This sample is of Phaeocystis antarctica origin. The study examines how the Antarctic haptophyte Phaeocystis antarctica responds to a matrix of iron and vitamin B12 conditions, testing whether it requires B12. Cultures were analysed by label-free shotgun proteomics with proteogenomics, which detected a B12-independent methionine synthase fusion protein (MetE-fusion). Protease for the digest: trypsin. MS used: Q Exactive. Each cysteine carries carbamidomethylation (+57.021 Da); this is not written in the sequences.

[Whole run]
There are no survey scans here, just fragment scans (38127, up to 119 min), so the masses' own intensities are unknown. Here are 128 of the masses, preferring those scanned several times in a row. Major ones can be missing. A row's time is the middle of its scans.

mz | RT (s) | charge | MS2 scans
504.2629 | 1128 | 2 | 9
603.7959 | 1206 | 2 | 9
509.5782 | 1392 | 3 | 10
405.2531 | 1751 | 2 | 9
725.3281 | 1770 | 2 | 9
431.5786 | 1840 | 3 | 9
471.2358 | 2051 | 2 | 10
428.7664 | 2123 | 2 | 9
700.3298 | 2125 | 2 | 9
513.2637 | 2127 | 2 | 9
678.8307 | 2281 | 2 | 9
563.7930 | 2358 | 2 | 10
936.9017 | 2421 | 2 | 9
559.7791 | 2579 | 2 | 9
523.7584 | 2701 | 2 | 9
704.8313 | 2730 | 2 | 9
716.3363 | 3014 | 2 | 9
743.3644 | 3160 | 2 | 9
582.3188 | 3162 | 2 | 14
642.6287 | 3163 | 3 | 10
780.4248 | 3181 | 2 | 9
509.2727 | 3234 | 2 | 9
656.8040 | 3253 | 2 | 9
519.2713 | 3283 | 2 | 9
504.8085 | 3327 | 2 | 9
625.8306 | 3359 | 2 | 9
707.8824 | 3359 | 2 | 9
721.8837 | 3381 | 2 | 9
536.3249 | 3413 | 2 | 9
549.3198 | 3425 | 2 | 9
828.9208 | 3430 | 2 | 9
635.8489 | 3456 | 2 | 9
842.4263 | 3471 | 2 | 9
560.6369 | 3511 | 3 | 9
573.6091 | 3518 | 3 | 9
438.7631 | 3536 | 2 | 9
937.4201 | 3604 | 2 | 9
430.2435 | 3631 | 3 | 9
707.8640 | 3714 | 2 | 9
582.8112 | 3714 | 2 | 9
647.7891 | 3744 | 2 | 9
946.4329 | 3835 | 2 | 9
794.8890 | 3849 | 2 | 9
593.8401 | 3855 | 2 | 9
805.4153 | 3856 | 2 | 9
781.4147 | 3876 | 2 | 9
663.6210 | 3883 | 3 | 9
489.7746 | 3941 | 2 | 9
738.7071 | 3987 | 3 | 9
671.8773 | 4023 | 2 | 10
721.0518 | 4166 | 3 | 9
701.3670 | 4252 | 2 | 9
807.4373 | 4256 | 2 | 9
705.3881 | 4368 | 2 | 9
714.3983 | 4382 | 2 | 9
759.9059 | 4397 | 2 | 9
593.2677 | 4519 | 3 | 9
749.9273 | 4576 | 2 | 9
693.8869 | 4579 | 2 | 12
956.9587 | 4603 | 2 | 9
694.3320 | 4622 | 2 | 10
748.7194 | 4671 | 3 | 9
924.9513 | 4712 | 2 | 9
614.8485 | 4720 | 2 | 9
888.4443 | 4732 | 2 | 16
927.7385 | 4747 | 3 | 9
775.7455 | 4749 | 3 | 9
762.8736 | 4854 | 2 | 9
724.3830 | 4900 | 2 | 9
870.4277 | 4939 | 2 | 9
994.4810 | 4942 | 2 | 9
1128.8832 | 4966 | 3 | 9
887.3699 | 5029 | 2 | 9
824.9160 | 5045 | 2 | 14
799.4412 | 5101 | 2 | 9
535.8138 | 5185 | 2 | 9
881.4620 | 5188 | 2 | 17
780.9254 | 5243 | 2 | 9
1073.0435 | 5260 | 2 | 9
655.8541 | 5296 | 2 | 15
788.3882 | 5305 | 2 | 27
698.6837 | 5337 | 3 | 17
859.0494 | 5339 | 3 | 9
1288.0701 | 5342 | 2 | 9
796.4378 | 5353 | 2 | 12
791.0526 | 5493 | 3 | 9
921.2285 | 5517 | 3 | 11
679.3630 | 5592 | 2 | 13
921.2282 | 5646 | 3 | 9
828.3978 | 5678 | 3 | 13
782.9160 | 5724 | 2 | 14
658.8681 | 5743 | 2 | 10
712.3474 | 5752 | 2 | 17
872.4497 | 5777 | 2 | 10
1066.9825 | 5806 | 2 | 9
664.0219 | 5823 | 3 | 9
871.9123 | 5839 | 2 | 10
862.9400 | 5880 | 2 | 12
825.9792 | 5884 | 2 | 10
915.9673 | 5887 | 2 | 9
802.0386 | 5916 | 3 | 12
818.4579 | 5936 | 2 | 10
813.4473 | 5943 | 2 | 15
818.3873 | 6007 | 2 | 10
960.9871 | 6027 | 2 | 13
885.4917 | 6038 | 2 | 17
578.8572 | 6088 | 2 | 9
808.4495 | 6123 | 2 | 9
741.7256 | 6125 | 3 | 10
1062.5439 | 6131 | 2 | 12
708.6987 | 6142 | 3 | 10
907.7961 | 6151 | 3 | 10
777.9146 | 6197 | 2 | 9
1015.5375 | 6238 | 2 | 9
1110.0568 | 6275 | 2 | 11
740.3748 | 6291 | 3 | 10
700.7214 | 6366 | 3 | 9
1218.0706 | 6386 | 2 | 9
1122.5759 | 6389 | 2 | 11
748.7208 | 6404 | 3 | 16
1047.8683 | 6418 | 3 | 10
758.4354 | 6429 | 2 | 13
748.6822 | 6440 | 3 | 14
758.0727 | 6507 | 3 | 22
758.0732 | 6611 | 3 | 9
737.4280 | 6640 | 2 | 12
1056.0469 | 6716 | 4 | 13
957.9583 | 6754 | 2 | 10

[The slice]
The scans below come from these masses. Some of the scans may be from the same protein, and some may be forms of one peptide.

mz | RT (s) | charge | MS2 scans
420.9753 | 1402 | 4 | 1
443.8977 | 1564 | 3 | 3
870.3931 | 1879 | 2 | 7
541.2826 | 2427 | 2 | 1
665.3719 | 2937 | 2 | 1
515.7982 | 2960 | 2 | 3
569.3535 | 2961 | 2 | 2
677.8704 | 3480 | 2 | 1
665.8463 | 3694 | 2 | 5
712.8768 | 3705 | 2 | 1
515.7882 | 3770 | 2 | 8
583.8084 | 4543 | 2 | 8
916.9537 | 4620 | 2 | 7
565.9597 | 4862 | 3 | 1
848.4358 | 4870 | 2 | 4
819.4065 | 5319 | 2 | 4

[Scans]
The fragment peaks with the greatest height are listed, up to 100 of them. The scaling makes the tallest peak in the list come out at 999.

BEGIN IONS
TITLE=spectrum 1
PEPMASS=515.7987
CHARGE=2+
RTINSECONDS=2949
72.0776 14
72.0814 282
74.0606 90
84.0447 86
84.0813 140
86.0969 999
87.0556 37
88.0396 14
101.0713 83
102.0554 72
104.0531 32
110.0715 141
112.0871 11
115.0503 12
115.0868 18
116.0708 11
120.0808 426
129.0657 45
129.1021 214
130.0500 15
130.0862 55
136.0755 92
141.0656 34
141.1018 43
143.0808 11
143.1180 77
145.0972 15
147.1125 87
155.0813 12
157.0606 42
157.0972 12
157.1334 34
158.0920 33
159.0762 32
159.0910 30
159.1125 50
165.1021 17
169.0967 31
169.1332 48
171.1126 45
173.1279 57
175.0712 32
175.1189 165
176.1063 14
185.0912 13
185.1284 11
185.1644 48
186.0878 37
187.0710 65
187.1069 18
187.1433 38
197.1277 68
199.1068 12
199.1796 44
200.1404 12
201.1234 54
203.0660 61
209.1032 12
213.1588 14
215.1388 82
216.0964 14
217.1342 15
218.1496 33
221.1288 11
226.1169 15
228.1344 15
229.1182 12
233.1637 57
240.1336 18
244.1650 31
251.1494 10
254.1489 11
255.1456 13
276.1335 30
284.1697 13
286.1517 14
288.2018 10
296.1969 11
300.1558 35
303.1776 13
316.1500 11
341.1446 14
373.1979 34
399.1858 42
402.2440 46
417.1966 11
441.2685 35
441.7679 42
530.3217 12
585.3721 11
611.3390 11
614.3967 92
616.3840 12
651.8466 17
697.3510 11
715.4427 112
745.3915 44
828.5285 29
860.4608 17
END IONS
Peptide call: SDLTVLVQR, 99%
Protein: RRM domain-containing protein (PANT1444_LOCUS18097, A0A7S0HYH2)
Ions assigned: 72.0814 (immonium V); 74.0606 (immonium T); 84.0447 (immonium Q-NH3); 86.0969 (immonium L/I); 88.0396 (immonium D); 101.0713 (immonium Q); 112.0871 (immonium R-NH3); 158.0920 (y1-NH3); 175.0712 (a2); 175.1189 (y1); 203.0660 (b2); 286.1517 (y2-NH3); 303.1776 (y2); 316.1500 (b3); 399.1858 (b4-H2O); 402.2440 (y3); 417.1966 (b4); 611.3390 (b6-H2O); 614.3967 (y5); 715.4427 (y6); 828.5285 (y7)

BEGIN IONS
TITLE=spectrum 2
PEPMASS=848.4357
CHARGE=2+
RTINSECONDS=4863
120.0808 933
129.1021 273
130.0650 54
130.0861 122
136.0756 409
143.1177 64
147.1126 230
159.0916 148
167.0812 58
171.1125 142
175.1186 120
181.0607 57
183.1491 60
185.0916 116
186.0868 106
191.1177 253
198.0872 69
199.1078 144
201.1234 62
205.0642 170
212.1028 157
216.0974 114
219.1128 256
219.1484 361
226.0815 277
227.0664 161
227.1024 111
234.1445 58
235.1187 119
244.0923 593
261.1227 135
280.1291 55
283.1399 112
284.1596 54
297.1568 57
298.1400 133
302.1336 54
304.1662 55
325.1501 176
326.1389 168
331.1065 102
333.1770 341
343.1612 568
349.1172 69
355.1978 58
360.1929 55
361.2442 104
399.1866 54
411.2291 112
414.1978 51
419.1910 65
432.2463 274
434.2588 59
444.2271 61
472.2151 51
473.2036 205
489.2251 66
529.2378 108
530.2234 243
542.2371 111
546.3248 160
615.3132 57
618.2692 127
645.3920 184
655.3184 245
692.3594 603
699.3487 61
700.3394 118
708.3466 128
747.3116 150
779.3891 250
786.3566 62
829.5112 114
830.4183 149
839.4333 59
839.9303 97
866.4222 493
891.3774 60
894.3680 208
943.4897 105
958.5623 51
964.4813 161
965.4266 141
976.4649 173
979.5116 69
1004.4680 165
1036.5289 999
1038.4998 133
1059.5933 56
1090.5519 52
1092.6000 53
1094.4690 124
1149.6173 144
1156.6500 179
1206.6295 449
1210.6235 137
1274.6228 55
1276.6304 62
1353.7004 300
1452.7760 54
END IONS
Peptide call: QDVFGIGISSPYVGEK, 99%
Protein: Uncharacterized protein (PANT1444_LOCUS2509, A0A7S0HBH7)
Ions assigned: 120.0808 (immonium F); 129.1021 (y1-H2O); 130.0861 (y1-NH3); 136.0756 (immonium Y); 143.1177 (GI-CO internal); 147.1126 (y1); 167.0812 (SP-H2O internal); 171.1125 (GI internal); 185.0916 (SP internal); 201.1234 (IS internal); 216.0974 (a2); 226.0815 (b2-H2O); 227.0664 (b2-NH3); 244.0923 (b2); 261.1227 (PY internal); 304.1662 (VFG internal); 325.1501 (b3-H2O); 326.1389 (b3-NH3); 333.1770 (y3); 343.1612 (b3); 360.1929 (PYV internal); 419.1910 (DVFG internal); 432.2463 (y4); 472.2151 (b4-H2O); 473.2036 (b4-NH3); 529.2378 (b5-H2O); 530.2234 (b5-NH3); 692.3594 (y6); 699.3487 (b7-H2O); 779.3891 (y7); 839.4333 (parent-H2O++); 839.9303 (parent-H2O++ iso1); 866.4222 (y8); 979.5116 (y9); 1036.5289 (y10); 1149.6173 (y11); 1206.6295 (y12); 1353.7004 (y13); 1452.7760 (y14)

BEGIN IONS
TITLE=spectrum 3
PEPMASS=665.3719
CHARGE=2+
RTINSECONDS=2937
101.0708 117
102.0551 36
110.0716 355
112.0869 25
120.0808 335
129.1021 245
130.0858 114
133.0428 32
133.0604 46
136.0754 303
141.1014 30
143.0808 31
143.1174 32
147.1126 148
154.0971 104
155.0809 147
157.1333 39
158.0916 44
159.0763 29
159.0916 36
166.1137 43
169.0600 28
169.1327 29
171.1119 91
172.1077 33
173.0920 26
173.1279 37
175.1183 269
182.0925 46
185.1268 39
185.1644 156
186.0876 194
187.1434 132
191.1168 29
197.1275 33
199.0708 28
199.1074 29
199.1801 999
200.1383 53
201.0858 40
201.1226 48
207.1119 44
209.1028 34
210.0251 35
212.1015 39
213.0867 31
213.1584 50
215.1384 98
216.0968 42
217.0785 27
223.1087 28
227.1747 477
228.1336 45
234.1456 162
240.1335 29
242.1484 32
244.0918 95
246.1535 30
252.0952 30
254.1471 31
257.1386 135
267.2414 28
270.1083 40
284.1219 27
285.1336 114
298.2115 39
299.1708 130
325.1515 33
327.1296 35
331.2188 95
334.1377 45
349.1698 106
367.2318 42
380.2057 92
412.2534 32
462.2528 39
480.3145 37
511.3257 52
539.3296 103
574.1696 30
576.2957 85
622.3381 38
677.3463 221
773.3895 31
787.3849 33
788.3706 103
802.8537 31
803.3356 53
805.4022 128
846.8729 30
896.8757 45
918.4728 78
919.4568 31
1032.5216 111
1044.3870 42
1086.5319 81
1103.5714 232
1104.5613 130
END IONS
Peptide call: LIANLQTNIDSK, 99%
Protein: Uncharacterized protein (PANT1444_LOCUS2509, A0A7S0HBH7)
Ions assigned: 101.0708 (immonium Q); 129.1021 (y1-H2O); 130.0858 (y1-NH3); 147.1126 (y1); 199.1801 (a2); 227.1747 (b2); 234.1456 (y2); 298.2115 (b3); 299.1708 (IAN internal); 349.1698 (y3); 412.2534 (b4); 462.2528 (y4); 576.2957 (y5); 677.3463 (y6); 787.3849 (y7-H2O); 788.3706 (y7-NH3); 805.4022 (y7); 918.4728 (y8); 1032.5216 (y9); 1086.5319 (y10-NH3); 1103.5714 (y10)

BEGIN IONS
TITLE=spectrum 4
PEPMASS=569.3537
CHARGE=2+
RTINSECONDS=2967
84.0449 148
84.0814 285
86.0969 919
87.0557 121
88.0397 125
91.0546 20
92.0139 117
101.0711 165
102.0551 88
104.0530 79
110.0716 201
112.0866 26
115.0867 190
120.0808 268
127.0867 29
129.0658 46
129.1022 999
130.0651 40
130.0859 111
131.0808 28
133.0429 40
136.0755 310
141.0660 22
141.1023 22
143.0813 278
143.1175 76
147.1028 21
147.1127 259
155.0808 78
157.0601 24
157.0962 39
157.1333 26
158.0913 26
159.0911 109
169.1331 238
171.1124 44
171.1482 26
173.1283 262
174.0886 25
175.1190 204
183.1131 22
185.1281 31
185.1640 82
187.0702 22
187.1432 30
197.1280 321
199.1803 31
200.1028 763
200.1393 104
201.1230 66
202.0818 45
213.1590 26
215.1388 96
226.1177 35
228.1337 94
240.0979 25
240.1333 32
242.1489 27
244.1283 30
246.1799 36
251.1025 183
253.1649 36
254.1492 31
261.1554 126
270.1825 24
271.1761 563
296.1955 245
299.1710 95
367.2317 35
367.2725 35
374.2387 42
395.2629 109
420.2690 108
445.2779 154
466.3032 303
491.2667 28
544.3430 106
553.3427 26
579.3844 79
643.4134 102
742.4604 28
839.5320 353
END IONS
Peptide call: AAGVPVVVAINK, 99%
Protein: Translation initiation factor IF-2, chloroplastic (PANT1444_LOCUS15915, A0A7S0F1A9)
Ions assigned: 84.0814 (immonium K-NH3); 86.0969 (immonium L/I); 87.0557 (immonium N); 115.0867 (a2); 129.1022 (y1-H2O); 130.0859 (y1-NH3); 143.0813 (b2); 147.1127 (y1); 200.1028 (b3); 228.1337 (AGV internal); 244.1283 (y2-NH3); 254.1492 (GVP internal); 261.1554 (y2); 270.1825 (VVA internal); 271.1761 (a4); 296.1955 (VPV internal); 299.1710 (b4); 374.2387 (y3); 395.2629 (VPVV internal); 420.2690 (y8++); 445.2779 (y4); 466.3032 (PVVVA internal); 544.3430 (y5); 579.3844 (PVVVAI internal); 643.4134 (y6); 839.5320 (y8)

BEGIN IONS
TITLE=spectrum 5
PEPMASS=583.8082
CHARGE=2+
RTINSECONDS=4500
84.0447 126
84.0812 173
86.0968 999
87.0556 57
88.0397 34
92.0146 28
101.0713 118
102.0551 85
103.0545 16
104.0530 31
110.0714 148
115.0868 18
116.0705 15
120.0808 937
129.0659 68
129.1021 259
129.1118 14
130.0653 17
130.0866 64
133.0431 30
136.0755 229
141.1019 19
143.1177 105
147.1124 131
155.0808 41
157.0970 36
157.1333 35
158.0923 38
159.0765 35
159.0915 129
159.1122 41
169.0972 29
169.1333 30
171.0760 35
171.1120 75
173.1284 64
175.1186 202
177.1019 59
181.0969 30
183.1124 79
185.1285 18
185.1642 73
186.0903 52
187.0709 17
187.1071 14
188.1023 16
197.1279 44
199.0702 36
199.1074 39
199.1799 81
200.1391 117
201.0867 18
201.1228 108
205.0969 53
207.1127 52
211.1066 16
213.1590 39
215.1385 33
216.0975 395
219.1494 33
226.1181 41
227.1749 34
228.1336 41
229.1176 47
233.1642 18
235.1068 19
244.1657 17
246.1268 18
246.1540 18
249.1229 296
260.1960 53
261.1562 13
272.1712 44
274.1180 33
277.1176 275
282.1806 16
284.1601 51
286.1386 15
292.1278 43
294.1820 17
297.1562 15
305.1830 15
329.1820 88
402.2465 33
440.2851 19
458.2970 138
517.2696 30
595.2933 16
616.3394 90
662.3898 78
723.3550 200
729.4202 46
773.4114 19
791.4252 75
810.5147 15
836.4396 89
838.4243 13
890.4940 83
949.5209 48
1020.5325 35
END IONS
Peptide call: TNLLGAYWAR selected as M+2, 90%
Protein: prolyl aminopeptidase (PANT1444_LOCUS14180, A0A7S0EYC1)
Ions assigned: 86.0968 (immonium L/I); 87.0556 (immonium N); 129.1118 (immonium R); 136.0755 (immonium Y); 158.0923 (y1-NH3); 159.0915 (immonium W); 175.1186 (y1); 188.1023 (a2); 199.0702 (b2-NH3); 216.0975 (b2); 246.1540 (y2); 292.1278 (GAY internal); 329.1820 (b3); 595.2933 (y4); 723.3550 (y6); 836.4396 (y7); 949.5209 (y8)

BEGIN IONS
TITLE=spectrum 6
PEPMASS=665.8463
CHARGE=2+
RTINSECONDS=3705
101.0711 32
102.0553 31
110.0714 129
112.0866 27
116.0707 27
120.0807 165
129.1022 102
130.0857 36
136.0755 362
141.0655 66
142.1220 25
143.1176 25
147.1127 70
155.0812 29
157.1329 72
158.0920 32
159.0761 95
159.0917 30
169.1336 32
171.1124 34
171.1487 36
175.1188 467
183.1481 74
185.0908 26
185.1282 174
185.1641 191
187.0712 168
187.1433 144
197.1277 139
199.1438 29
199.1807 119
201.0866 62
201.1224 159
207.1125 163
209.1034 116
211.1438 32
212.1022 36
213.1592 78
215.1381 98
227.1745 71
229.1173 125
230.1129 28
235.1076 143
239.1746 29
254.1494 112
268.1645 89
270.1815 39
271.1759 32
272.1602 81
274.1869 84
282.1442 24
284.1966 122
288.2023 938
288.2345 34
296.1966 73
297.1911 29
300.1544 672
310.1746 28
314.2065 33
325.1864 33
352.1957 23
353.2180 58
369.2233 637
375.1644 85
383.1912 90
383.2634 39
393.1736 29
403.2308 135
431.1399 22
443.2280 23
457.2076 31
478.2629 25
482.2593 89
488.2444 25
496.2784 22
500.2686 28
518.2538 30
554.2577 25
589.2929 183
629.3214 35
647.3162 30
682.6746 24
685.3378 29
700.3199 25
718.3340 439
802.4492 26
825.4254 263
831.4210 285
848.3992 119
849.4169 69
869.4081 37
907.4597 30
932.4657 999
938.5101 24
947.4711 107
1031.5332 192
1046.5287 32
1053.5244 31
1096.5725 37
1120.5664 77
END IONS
Peptide call: ADLVTIEADDIR, 99%
Protein: CbbX (cbbX, G9FI56)
Ions assigned: 102.0553 (immonium E); 112.0866 (immonium R-NH3); 158.0920 (y1-NH3); 159.0761 (a2); 175.1188 (y1); 185.1641 (LV-CO internal); 187.0712 (b2); 187.1433 (TI-CO internal); 197.1277 (TI-H2O internal); 201.0866 (EA internal); 201.1224 (VT internal); 213.1592 (LV internal); 215.1381 (TI internal); 229.1173 (DL internal); 271.1759 (y2-NH3); 272.1602 (a3); 282.1442 (b3-H2O); 288.2023 (y2); 296.1966 (LVT-H2O internal); 300.1544 (b3); 314.2065 (LVT internal); 403.2308 (y3); 431.1399 (EADD internal); 482.2593 (b5-H2O); 500.2686 (b5); 518.2538 (y4); 589.2929 (y5); 700.3199 (y6-H2O); 718.3340 (y6); 831.4210 (y7); 932.4657 (y8); 1031.5332 (y9)

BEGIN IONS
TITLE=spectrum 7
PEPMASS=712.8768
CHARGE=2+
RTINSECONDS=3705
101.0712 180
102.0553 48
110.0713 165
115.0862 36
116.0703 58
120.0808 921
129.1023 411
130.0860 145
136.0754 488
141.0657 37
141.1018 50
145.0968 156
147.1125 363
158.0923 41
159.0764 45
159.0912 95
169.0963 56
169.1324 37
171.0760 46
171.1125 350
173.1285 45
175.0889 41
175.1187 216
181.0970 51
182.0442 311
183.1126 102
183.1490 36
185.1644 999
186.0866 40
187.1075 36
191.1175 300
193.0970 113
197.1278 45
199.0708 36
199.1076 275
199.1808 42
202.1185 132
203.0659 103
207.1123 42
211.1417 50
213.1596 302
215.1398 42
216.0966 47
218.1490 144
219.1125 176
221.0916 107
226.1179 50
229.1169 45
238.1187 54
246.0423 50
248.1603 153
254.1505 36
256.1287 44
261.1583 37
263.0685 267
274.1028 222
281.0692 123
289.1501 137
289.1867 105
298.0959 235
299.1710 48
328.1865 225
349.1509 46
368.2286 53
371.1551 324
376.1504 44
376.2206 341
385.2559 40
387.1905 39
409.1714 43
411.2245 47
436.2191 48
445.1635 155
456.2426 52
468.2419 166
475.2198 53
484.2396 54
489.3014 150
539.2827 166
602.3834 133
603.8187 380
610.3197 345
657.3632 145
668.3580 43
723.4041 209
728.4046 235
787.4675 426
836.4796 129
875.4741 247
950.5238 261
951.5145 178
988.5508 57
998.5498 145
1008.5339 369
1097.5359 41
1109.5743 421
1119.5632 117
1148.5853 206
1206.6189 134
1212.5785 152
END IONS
Peptide call: FAPTGDILAAGYTK, 99%
Protein: Uncharacterized protein (PANT1444_LOCUS2509, A0A7S0HBH7)
Ions assigned: 120.0808 (immonium F); 129.1023 (y1-H2O); 130.0860 (y1-NH3); 136.0754 (immonium Y); 147.1125 (y1); 191.1175 (a2); 219.1125 (b2); 238.1187 (PTG-H2O internal); 248.1603 (y2); 256.1287 (PTG internal); 274.1028 (TGD internal); 371.1551 (PTGD internal); 411.2245 (y3); 468.2419 (y4); 484.2396 (PTGDI internal); 539.2827 (y5); 603.8187 (y12++); 610.3197 (y6); 723.4041 (y7); 836.4796 (y8); 951.5145 (y9); 1008.5339 (y10); 1109.5743 (y11); 1206.6189 (y12)

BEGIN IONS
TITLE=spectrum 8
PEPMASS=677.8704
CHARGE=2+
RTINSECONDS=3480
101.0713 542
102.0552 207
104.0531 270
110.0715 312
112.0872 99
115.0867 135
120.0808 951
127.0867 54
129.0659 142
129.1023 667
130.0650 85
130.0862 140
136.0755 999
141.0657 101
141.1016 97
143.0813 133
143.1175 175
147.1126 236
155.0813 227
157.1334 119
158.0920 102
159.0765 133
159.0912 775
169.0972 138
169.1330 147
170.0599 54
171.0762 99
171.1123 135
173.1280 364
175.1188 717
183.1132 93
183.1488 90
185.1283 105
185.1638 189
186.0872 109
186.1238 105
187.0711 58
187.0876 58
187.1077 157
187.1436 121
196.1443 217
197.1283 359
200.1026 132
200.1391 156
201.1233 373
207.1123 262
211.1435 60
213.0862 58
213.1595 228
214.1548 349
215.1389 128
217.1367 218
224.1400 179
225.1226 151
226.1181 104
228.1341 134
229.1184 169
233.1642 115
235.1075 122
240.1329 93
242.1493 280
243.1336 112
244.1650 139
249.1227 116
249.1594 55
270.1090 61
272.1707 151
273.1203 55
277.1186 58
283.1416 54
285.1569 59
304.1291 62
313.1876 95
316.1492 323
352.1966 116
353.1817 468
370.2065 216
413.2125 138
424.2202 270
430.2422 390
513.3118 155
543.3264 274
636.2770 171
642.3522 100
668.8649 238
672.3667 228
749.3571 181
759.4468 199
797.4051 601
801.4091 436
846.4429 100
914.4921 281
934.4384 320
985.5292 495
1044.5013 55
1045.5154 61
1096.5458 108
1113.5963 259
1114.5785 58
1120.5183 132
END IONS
Peptide call: QLQALEELPSAR, 99%
Protein: Cas1p 10 TM acyl transferase domain-containing protein (PANT1444_LOCUS17350, A0A7S0NAI8)
Ions assigned: 101.0713 (a1); 102.0552 (immonium E); 112.0872 (immonium R-NH3); 158.0920 (y1-NH3); 175.1188 (y1); 214.1548 (a2); 224.1400 (b2-H2O); 225.1226 (b2-NH3); 242.1493 (b2); 313.1876 (LQA internal); 352.1966 (b3-H2O); 353.1817 (b3-NH3); 370.2065 (b3); 413.2125 (y4-NH3); 424.2202 (b4-NH3); 430.2422 (y4); 543.3264 (y5); 668.8649 (parent-H2O++); 672.3667 (y6); 801.4091 (y7); 914.4921 (y8); 985.5292 (y9); 1113.5963 (y10)

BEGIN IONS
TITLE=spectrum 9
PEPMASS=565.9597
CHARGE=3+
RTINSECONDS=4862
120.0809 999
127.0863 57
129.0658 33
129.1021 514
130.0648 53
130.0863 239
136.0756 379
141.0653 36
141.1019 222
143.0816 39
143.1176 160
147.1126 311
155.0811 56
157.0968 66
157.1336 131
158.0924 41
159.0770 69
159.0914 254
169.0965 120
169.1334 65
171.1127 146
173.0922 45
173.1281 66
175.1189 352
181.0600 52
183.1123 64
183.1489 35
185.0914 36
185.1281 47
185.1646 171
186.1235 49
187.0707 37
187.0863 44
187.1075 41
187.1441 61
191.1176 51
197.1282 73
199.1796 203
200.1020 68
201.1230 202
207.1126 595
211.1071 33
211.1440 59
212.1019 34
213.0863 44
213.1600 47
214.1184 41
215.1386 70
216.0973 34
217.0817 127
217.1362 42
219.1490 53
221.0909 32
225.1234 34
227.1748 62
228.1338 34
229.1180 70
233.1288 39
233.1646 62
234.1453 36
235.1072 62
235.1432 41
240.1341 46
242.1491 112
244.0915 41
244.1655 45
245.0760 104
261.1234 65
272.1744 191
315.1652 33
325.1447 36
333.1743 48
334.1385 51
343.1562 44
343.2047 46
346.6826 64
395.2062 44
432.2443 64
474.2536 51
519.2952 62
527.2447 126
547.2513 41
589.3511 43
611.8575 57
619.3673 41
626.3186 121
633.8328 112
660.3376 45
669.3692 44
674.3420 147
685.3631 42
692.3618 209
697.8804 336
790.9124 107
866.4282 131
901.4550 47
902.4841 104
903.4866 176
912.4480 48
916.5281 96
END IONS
The same neutral mass as scan 2, at another charge and at about the same time. The peaks in common include scan 2's b2, b3, y1, y3, y4, y6 and y8.
Peptide call: QDVFGIGISSPYVGEK, 98%
Protein: Uncharacterized protein (PANT1444_LOCUS2509, A0A7S0HBH7)
Ions assigned: 120.0809 (immonium F); 129.1021 (y1-H2O); 130.0863 (y1-NH3); 136.0756 (immonium Y); 147.1126 (y1); 216.0973 (a2); 228.1338 (GIG internal); 244.0915 (b2); 315.1652 (a3); 325.1447 (b3-H2O); 333.1743 (y3); 343.1562 (b3); 346.6826 (y6++); 432.2443 (y4); 547.2513 (b5); 660.3376 (b6); 674.3420 (y6-H2O); 692.3618 (y6); 866.4282 (y8)

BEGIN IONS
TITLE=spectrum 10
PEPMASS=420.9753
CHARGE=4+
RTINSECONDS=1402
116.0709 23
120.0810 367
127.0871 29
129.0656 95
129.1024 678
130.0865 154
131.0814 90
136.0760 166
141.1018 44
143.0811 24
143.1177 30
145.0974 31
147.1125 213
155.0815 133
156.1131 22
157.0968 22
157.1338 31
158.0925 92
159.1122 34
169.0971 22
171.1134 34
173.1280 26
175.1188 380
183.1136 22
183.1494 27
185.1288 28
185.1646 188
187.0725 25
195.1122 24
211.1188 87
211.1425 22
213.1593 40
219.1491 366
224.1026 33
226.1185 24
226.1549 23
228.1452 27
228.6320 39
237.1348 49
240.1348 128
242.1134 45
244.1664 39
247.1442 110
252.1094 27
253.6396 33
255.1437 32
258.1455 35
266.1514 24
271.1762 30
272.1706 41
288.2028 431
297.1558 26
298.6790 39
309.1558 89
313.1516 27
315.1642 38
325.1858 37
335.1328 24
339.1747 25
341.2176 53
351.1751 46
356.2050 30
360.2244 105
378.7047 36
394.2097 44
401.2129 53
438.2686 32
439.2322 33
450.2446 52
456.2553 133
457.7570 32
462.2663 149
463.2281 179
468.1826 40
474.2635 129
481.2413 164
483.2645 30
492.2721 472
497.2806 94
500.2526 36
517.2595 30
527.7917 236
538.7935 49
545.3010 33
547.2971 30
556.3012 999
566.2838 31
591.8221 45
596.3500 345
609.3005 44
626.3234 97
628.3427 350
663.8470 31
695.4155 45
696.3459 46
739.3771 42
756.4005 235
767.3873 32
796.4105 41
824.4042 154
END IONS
Peptide call: EKPGSAGAARPNAGELR, 99%
Protein: Translation initiation factor IF-2, chloroplastic (PANT1444_LOCUS15915, A0A7S0F1A9)
Ions assigned: 158.0925 (y1-NH3); 169.0971 (b3-H2O++); 175.1188 (y1); 224.1026 (PGS-H2O internal); 228.6320 (y4-H2O++); 240.1348 (b2-H2O); 242.1134 (PGS internal); 258.1455 (b2); 271.1762 (y2-NH3); 288.2028 (y2); 313.1516 (PGSA internal); 356.2050 (GAAR internal); 378.7047 (y7++); 394.2097 (b4-H2O); 456.2553 (y4-H2O); 474.2635 (y4); 481.2413 (b5-H2O); 483.2645 (y9-H2O++); 492.2721 (y9++); 527.7917 (y10++); 545.3010 (y5); 547.2971 (y11-H2O++); 556.3012 (y11++); 591.8221 (y12++); 609.3005 (b7-H2O); 663.8470 (y14++); 739.3771 (y7-NH3); 756.4005 (y7)

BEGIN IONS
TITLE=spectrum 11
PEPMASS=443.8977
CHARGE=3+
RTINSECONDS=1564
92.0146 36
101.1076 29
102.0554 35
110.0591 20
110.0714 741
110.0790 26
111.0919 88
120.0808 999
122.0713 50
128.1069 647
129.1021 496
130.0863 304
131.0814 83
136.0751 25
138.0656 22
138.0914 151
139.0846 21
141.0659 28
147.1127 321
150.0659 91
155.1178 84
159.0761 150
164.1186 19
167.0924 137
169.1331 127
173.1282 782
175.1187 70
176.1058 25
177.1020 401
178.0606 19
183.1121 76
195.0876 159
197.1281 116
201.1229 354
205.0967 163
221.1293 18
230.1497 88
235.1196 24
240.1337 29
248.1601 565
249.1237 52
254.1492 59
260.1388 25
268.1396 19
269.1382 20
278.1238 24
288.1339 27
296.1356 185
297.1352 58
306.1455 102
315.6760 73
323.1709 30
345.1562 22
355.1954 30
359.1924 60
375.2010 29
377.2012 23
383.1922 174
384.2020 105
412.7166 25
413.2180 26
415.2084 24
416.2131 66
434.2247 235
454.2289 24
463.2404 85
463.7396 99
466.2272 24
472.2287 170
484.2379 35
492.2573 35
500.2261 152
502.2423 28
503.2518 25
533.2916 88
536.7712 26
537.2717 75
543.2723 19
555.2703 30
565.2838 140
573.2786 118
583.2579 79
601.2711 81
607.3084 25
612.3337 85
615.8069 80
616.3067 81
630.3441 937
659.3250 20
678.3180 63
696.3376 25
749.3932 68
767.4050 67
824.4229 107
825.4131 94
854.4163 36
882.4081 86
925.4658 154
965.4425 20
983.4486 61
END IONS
Peptide call: no reliable match

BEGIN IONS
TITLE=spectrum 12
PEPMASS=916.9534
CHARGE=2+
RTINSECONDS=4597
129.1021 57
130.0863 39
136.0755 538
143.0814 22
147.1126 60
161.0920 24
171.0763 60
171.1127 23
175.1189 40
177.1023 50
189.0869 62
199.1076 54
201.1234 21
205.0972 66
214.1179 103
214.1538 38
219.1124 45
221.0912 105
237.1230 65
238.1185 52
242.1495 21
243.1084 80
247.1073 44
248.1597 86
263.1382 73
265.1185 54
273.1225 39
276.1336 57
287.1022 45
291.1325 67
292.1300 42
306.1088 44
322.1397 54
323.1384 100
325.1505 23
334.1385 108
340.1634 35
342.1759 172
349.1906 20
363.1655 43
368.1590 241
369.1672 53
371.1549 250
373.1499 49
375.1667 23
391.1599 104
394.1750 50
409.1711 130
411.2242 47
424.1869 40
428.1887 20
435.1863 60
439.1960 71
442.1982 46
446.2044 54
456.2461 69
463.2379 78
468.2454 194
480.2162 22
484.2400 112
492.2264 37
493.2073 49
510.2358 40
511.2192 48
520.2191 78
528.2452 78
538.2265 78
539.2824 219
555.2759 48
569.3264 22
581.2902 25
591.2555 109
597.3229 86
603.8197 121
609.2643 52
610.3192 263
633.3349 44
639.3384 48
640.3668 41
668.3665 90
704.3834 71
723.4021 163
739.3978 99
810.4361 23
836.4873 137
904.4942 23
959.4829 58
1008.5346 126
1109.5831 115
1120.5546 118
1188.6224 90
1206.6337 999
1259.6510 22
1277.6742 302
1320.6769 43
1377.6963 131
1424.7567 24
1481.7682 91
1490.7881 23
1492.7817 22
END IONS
Against scan 7, the neutral mass is about 408.15 Da heavier. Shared peaks include scan 7's y5, y6, y7, y8, y10, y11, y12 and y12++.
Peptide call: STYGFAPTGDILAAGYTK, 99%
Protein: Uncharacterized protein (PANT1444_LOCUS2509, A0A7S0HBH7)
Ions assigned: 129.1021 (y1-H2O); 130.0863 (y1-NH3); 136.0755 (immonium Y); 143.0814 (AA internal); 147.1126 (y1); 161.0920 (a2); 171.0763 (b2-H2O); 171.1127 (PT-CO internal); 177.1023 (GF-CO internal); 189.0869 (b2); 199.1076 (PT internal); 205.0972 (GF internal); 219.1124 (FA internal); 221.0912 (YG internal); 237.1230 (TY-CO internal); 247.1073 (TY-H2O internal); 248.1597 (y2); 265.1185 (TY internal); 276.1336 (GFA internal); 292.1300 (AGY internal); 322.1397 (TYG internal); 334.1385 (b3-H2O); 363.1655 (AAGY internal); 368.1590 (YGF internal); 371.1549 (PTGD internal); 391.1599 (b4-H2O); 409.1711 (b4); 411.2242 (y3); 439.1960 (YGFA internal); 468.2454 (y4); 484.2400 (PTGDI internal); 538.2265 (b5-H2O); 539.2824 (y5); 597.3229 (PTGDIL internal); 603.8197 (y12++); 609.2643 (b6-H2O); 610.3192 (y6); 639.3384 (y13++); 723.4021 (y7); 836.4873 (y8); 1008.5346 (y10); 1109.5831 (y11); 1188.6224 (y12-H2O); 1206.6337 (y12); 1259.6510 (y13-H2O); 1277.6742 (y13); 1481.7682 (y15)

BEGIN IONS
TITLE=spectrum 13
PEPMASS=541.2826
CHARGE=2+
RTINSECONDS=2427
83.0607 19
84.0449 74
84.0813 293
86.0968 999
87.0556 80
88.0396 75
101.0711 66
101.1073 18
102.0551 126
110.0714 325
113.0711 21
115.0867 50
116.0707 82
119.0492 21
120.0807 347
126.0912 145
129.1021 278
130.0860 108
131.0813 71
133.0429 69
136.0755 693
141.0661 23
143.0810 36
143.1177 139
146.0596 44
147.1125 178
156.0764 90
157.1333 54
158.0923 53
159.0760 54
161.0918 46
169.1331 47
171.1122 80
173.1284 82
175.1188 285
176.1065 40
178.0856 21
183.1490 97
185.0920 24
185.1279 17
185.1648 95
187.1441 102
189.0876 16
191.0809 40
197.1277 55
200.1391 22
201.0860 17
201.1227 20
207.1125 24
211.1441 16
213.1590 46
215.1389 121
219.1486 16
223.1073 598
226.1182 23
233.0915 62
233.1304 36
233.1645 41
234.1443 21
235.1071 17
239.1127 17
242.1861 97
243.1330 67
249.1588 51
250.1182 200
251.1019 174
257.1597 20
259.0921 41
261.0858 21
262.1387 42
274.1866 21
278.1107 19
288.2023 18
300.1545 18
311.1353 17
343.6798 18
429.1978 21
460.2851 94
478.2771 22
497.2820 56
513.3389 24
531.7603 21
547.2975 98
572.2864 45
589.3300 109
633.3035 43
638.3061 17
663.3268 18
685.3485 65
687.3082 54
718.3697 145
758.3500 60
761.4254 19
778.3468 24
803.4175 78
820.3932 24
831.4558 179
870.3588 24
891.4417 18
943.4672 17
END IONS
Peptide call: SYLEESVVR, 99%
Protein: Photolyase/cryptochrome alpha/beta domain-containing protein (PANT1444_LOCUS4373, A0A7S0HAM0)
Ions assigned: 84.0449 (immonium E-H2O); 86.0968 (immonium L/I); 102.0551 (immonium E); 136.0755 (immonium Y); 158.0923 (y1-NH3); 175.1188 (y1); 223.1073 (a2); 233.0915 (b2-H2O); 251.1019 (b2); 257.1597 (y2-NH3); 274.1866 (y2); 460.2851 (y4); 589.3300 (y5); 718.3697 (y6); 831.4558 (y7)

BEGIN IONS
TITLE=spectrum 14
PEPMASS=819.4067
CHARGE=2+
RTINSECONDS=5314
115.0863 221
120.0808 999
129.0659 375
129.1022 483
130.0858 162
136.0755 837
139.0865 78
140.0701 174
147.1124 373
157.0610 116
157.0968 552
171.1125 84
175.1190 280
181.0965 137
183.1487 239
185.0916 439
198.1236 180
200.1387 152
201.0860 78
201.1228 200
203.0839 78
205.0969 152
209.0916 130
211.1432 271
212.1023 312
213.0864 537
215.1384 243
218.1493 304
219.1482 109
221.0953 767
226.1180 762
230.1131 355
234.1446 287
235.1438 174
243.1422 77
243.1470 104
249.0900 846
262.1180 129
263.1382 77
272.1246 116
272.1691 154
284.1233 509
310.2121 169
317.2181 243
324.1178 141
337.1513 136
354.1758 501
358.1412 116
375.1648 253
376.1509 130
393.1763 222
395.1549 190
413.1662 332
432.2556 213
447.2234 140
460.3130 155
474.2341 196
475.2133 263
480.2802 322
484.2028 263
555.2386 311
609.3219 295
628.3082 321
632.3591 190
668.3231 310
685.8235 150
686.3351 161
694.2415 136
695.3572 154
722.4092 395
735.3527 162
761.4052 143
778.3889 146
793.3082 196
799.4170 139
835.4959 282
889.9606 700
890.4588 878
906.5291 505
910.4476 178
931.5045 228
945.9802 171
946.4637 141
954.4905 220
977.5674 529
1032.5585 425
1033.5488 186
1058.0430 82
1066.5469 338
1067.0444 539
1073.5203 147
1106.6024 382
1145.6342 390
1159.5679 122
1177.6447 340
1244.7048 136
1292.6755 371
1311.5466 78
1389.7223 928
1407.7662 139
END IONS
Peptide call: M[+15.9949]TPDAEAALLEYVAK, 99%
Protein: CbbX (cbbX, G9FI56)
Ions assigned: 129.1022 (y1-H2O); 130.0858 (y1-NH3); 136.0755 (immonium Y); 147.1124 (y1); 185.0916 (b2-CH4SO); 200.1387 (y2-H2O); 201.1228 (y2-NH3); 218.1493 (y2); 221.0953 (a2); 249.0900 (b2); 272.1246 (AEA internal); 284.1233 (PDA internal); 317.2181 (y3); 413.1662 (PDAE internal); 480.2802 (y4); 484.2028 (PDAEA internal); 555.2386 (PDAEAA internal); 609.3219 (y5); 722.4092 (y6); 835.4959 (y7); 906.5291 (y8); 977.5674 (y9); 1106.6024 (y10); 1177.6447 (y11); 1292.6755 (y12); 1389.7223 (y13)

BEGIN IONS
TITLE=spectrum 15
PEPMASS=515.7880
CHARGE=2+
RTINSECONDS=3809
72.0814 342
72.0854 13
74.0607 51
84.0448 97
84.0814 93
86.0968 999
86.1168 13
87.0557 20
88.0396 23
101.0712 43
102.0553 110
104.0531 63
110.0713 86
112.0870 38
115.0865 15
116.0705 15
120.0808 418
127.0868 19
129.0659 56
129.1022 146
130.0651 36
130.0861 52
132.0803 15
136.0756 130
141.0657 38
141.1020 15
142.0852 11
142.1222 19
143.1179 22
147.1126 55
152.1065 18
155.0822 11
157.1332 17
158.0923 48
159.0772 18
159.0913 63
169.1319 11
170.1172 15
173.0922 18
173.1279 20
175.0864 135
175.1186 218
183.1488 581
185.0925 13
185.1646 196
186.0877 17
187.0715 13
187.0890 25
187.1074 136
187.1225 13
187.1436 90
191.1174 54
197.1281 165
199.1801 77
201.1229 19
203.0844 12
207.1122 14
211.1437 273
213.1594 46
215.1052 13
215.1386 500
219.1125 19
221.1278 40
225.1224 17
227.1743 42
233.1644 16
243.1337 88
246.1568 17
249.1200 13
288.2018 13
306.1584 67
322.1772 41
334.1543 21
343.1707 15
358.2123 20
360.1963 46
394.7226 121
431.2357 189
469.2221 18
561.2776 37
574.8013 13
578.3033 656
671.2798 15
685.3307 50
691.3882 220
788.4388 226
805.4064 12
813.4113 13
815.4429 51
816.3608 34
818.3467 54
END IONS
Peptide call: ELPLFANAR, 99%
Protein: CbbX (cbbX, G9FI56)
Ions assigned: 84.0448 (immonium E-H2O); 86.0968 (immonium L/I); 87.0557 (immonium N); 102.0553 (a1); 112.0870 (immonium R-NH3); 120.0808 (immonium F); 158.0923 (y1-NH3); 175.1186 (y1); 183.1488 (LP-CO internal); 186.0877 (AN internal); 191.1174 (FA-CO internal); 211.1437 (LP internal); 215.1386 (a2); 219.1125 (FA internal); 225.1224 (b2-H2O); 243.1337 (b2); 246.1568 (y2); 322.1772 (b3-H2O); 343.1707 (y3-NH3); 358.2123 (PLF internal); 360.1963 (y3); 394.7226 (y7++); 431.2357 (y4); 561.2776 (y5-NH3); 578.3033 (y5); 691.3882 (y6); 788.4388 (y7)

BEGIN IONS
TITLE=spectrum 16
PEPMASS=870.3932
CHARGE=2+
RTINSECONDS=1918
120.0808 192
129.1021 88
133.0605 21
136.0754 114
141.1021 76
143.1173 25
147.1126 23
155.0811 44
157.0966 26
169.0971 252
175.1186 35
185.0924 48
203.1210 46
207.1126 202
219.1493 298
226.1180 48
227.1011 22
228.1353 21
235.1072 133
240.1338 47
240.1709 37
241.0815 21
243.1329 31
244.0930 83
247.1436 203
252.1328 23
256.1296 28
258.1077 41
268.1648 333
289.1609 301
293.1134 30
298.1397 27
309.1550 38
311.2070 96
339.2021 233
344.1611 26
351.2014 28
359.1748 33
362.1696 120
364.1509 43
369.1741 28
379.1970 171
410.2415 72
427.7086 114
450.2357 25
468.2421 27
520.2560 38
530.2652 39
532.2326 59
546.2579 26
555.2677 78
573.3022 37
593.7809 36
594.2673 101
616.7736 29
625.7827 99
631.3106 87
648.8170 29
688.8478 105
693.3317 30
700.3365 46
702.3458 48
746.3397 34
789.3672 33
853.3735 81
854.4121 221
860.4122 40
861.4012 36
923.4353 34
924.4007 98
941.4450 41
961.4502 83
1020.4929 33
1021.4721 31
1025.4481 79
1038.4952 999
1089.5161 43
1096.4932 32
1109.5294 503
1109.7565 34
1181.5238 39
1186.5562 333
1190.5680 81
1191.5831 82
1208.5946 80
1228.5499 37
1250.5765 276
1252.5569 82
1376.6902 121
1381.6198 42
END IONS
Peptide call: FVDQPGATACVGGM[+15.9949]TGR, 99%
Protein: RRM domain-containing protein (PANT1444_LOCUS18097, A0A7S0HYH2)
Ions assigned: 120.0808 (immonium F); 175.1186 (y1); 219.1493 (a2); 226.1180 (PGA internal); 247.1436 (b2); 344.1611 (b3-H2O); 362.1696 (b3); 530.2652 (y6-CH4SO); 593.7809 (y13-CH4SO++); 594.2673 (y6); 616.7736 (y13-H2O++); 625.7827 (y13++); 693.3317 (y7); 789.3672 (y8-CH4SO); 853.3735 (y8); 924.4007 (y9); 961.4502 (y10-CH4SO); 1025.4481 (y10); 1096.4932 (y11); 1186.5562 (y13-CH4SO)

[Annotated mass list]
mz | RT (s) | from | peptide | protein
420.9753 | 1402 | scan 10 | EKPGSAGAARPNAGELR | Translation initiation factor IF-2, chloroplastic (A0A7S0F1A9)
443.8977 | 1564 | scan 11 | no label | -
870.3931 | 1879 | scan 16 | FVDQPGATACVGGM[+15.9949]TGR | RRM domain-containing protein (A0A7S0HYH2)
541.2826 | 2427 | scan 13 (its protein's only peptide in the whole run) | SYLEESVVR | Photolyase/cryptochrome alpha/beta domain-containing protein (A0A7S0HAM0) (rests on one peptide)
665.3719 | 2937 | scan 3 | LIANLQTNIDSK | Uncharacterized protein (A0A7S0HBH7)
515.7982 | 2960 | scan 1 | SDLTVLVQR | RRM domain-containing protein (A0A7S0HYH2)
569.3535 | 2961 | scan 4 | AAGVPVVVAINK | Translation initiation factor IF-2, chloroplastic (A0A7S0F1A9)
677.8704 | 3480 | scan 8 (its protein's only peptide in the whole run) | QLQALEELPSAR | Cas1p 10 TM acyl transferase domain-containing protein (A0A7S0NAI8) (rests on one peptide)
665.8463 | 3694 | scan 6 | ADLVTIEADDIR | cbbX
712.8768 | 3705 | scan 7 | FAPTGDILAAGYTK | Uncharacterized protein (A0A7S0HBH7)
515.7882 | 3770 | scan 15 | ELPLFANAR | cbbX
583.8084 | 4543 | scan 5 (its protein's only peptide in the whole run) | TNLLGAYWAR selected as M+2 | prolyl aminopeptidase (A0A7S0EYC1) (rests on one peptide)
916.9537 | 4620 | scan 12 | STYGFAPTGDILAAGYTK | Uncharacterized protein (A0A7S0HBH7)
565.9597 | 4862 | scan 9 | QDVFGIGISSPYVGEK | Uncharacterized protein (A0A7S0HBH7)
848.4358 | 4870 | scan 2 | QDVFGIGISSPYVGEK | Uncharacterized protein (A0A7S0HBH7)
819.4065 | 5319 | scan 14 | M[+15.9949]TPDAEAALLEYVAK | cbbX

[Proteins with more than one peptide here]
- Scans 1 and 16: 2 peptides of RRM domain-containing protein (PANT1444_LOCUS18097, A0A7S0HYH2). These scans cover residues 79-87 and 369-385 of its 405 residues.
- Scans 2, 3, 7, 9 and 12: 4 peptides of Uncharacterized protein (PANT1444_LOCUS2509, A0A7S0HBH7). These scans cover residues 64-79, 96-113 and 128-139 of its 220 residues.
- Scans 4 and 10: 2 peptides of Translation initiation factor IF-2, chloroplastic (PANT1444_LOCUS15915, A0A7S0F1A9). These scans cover residues 134-150 and 395-406 of its 749 residues.
- Scans 6, 14 and 15: 3 peptides of CbbX (cbbX, G9FI56). These scans cover residues 218-232, 235-243 and 271-282 of its 290 residues.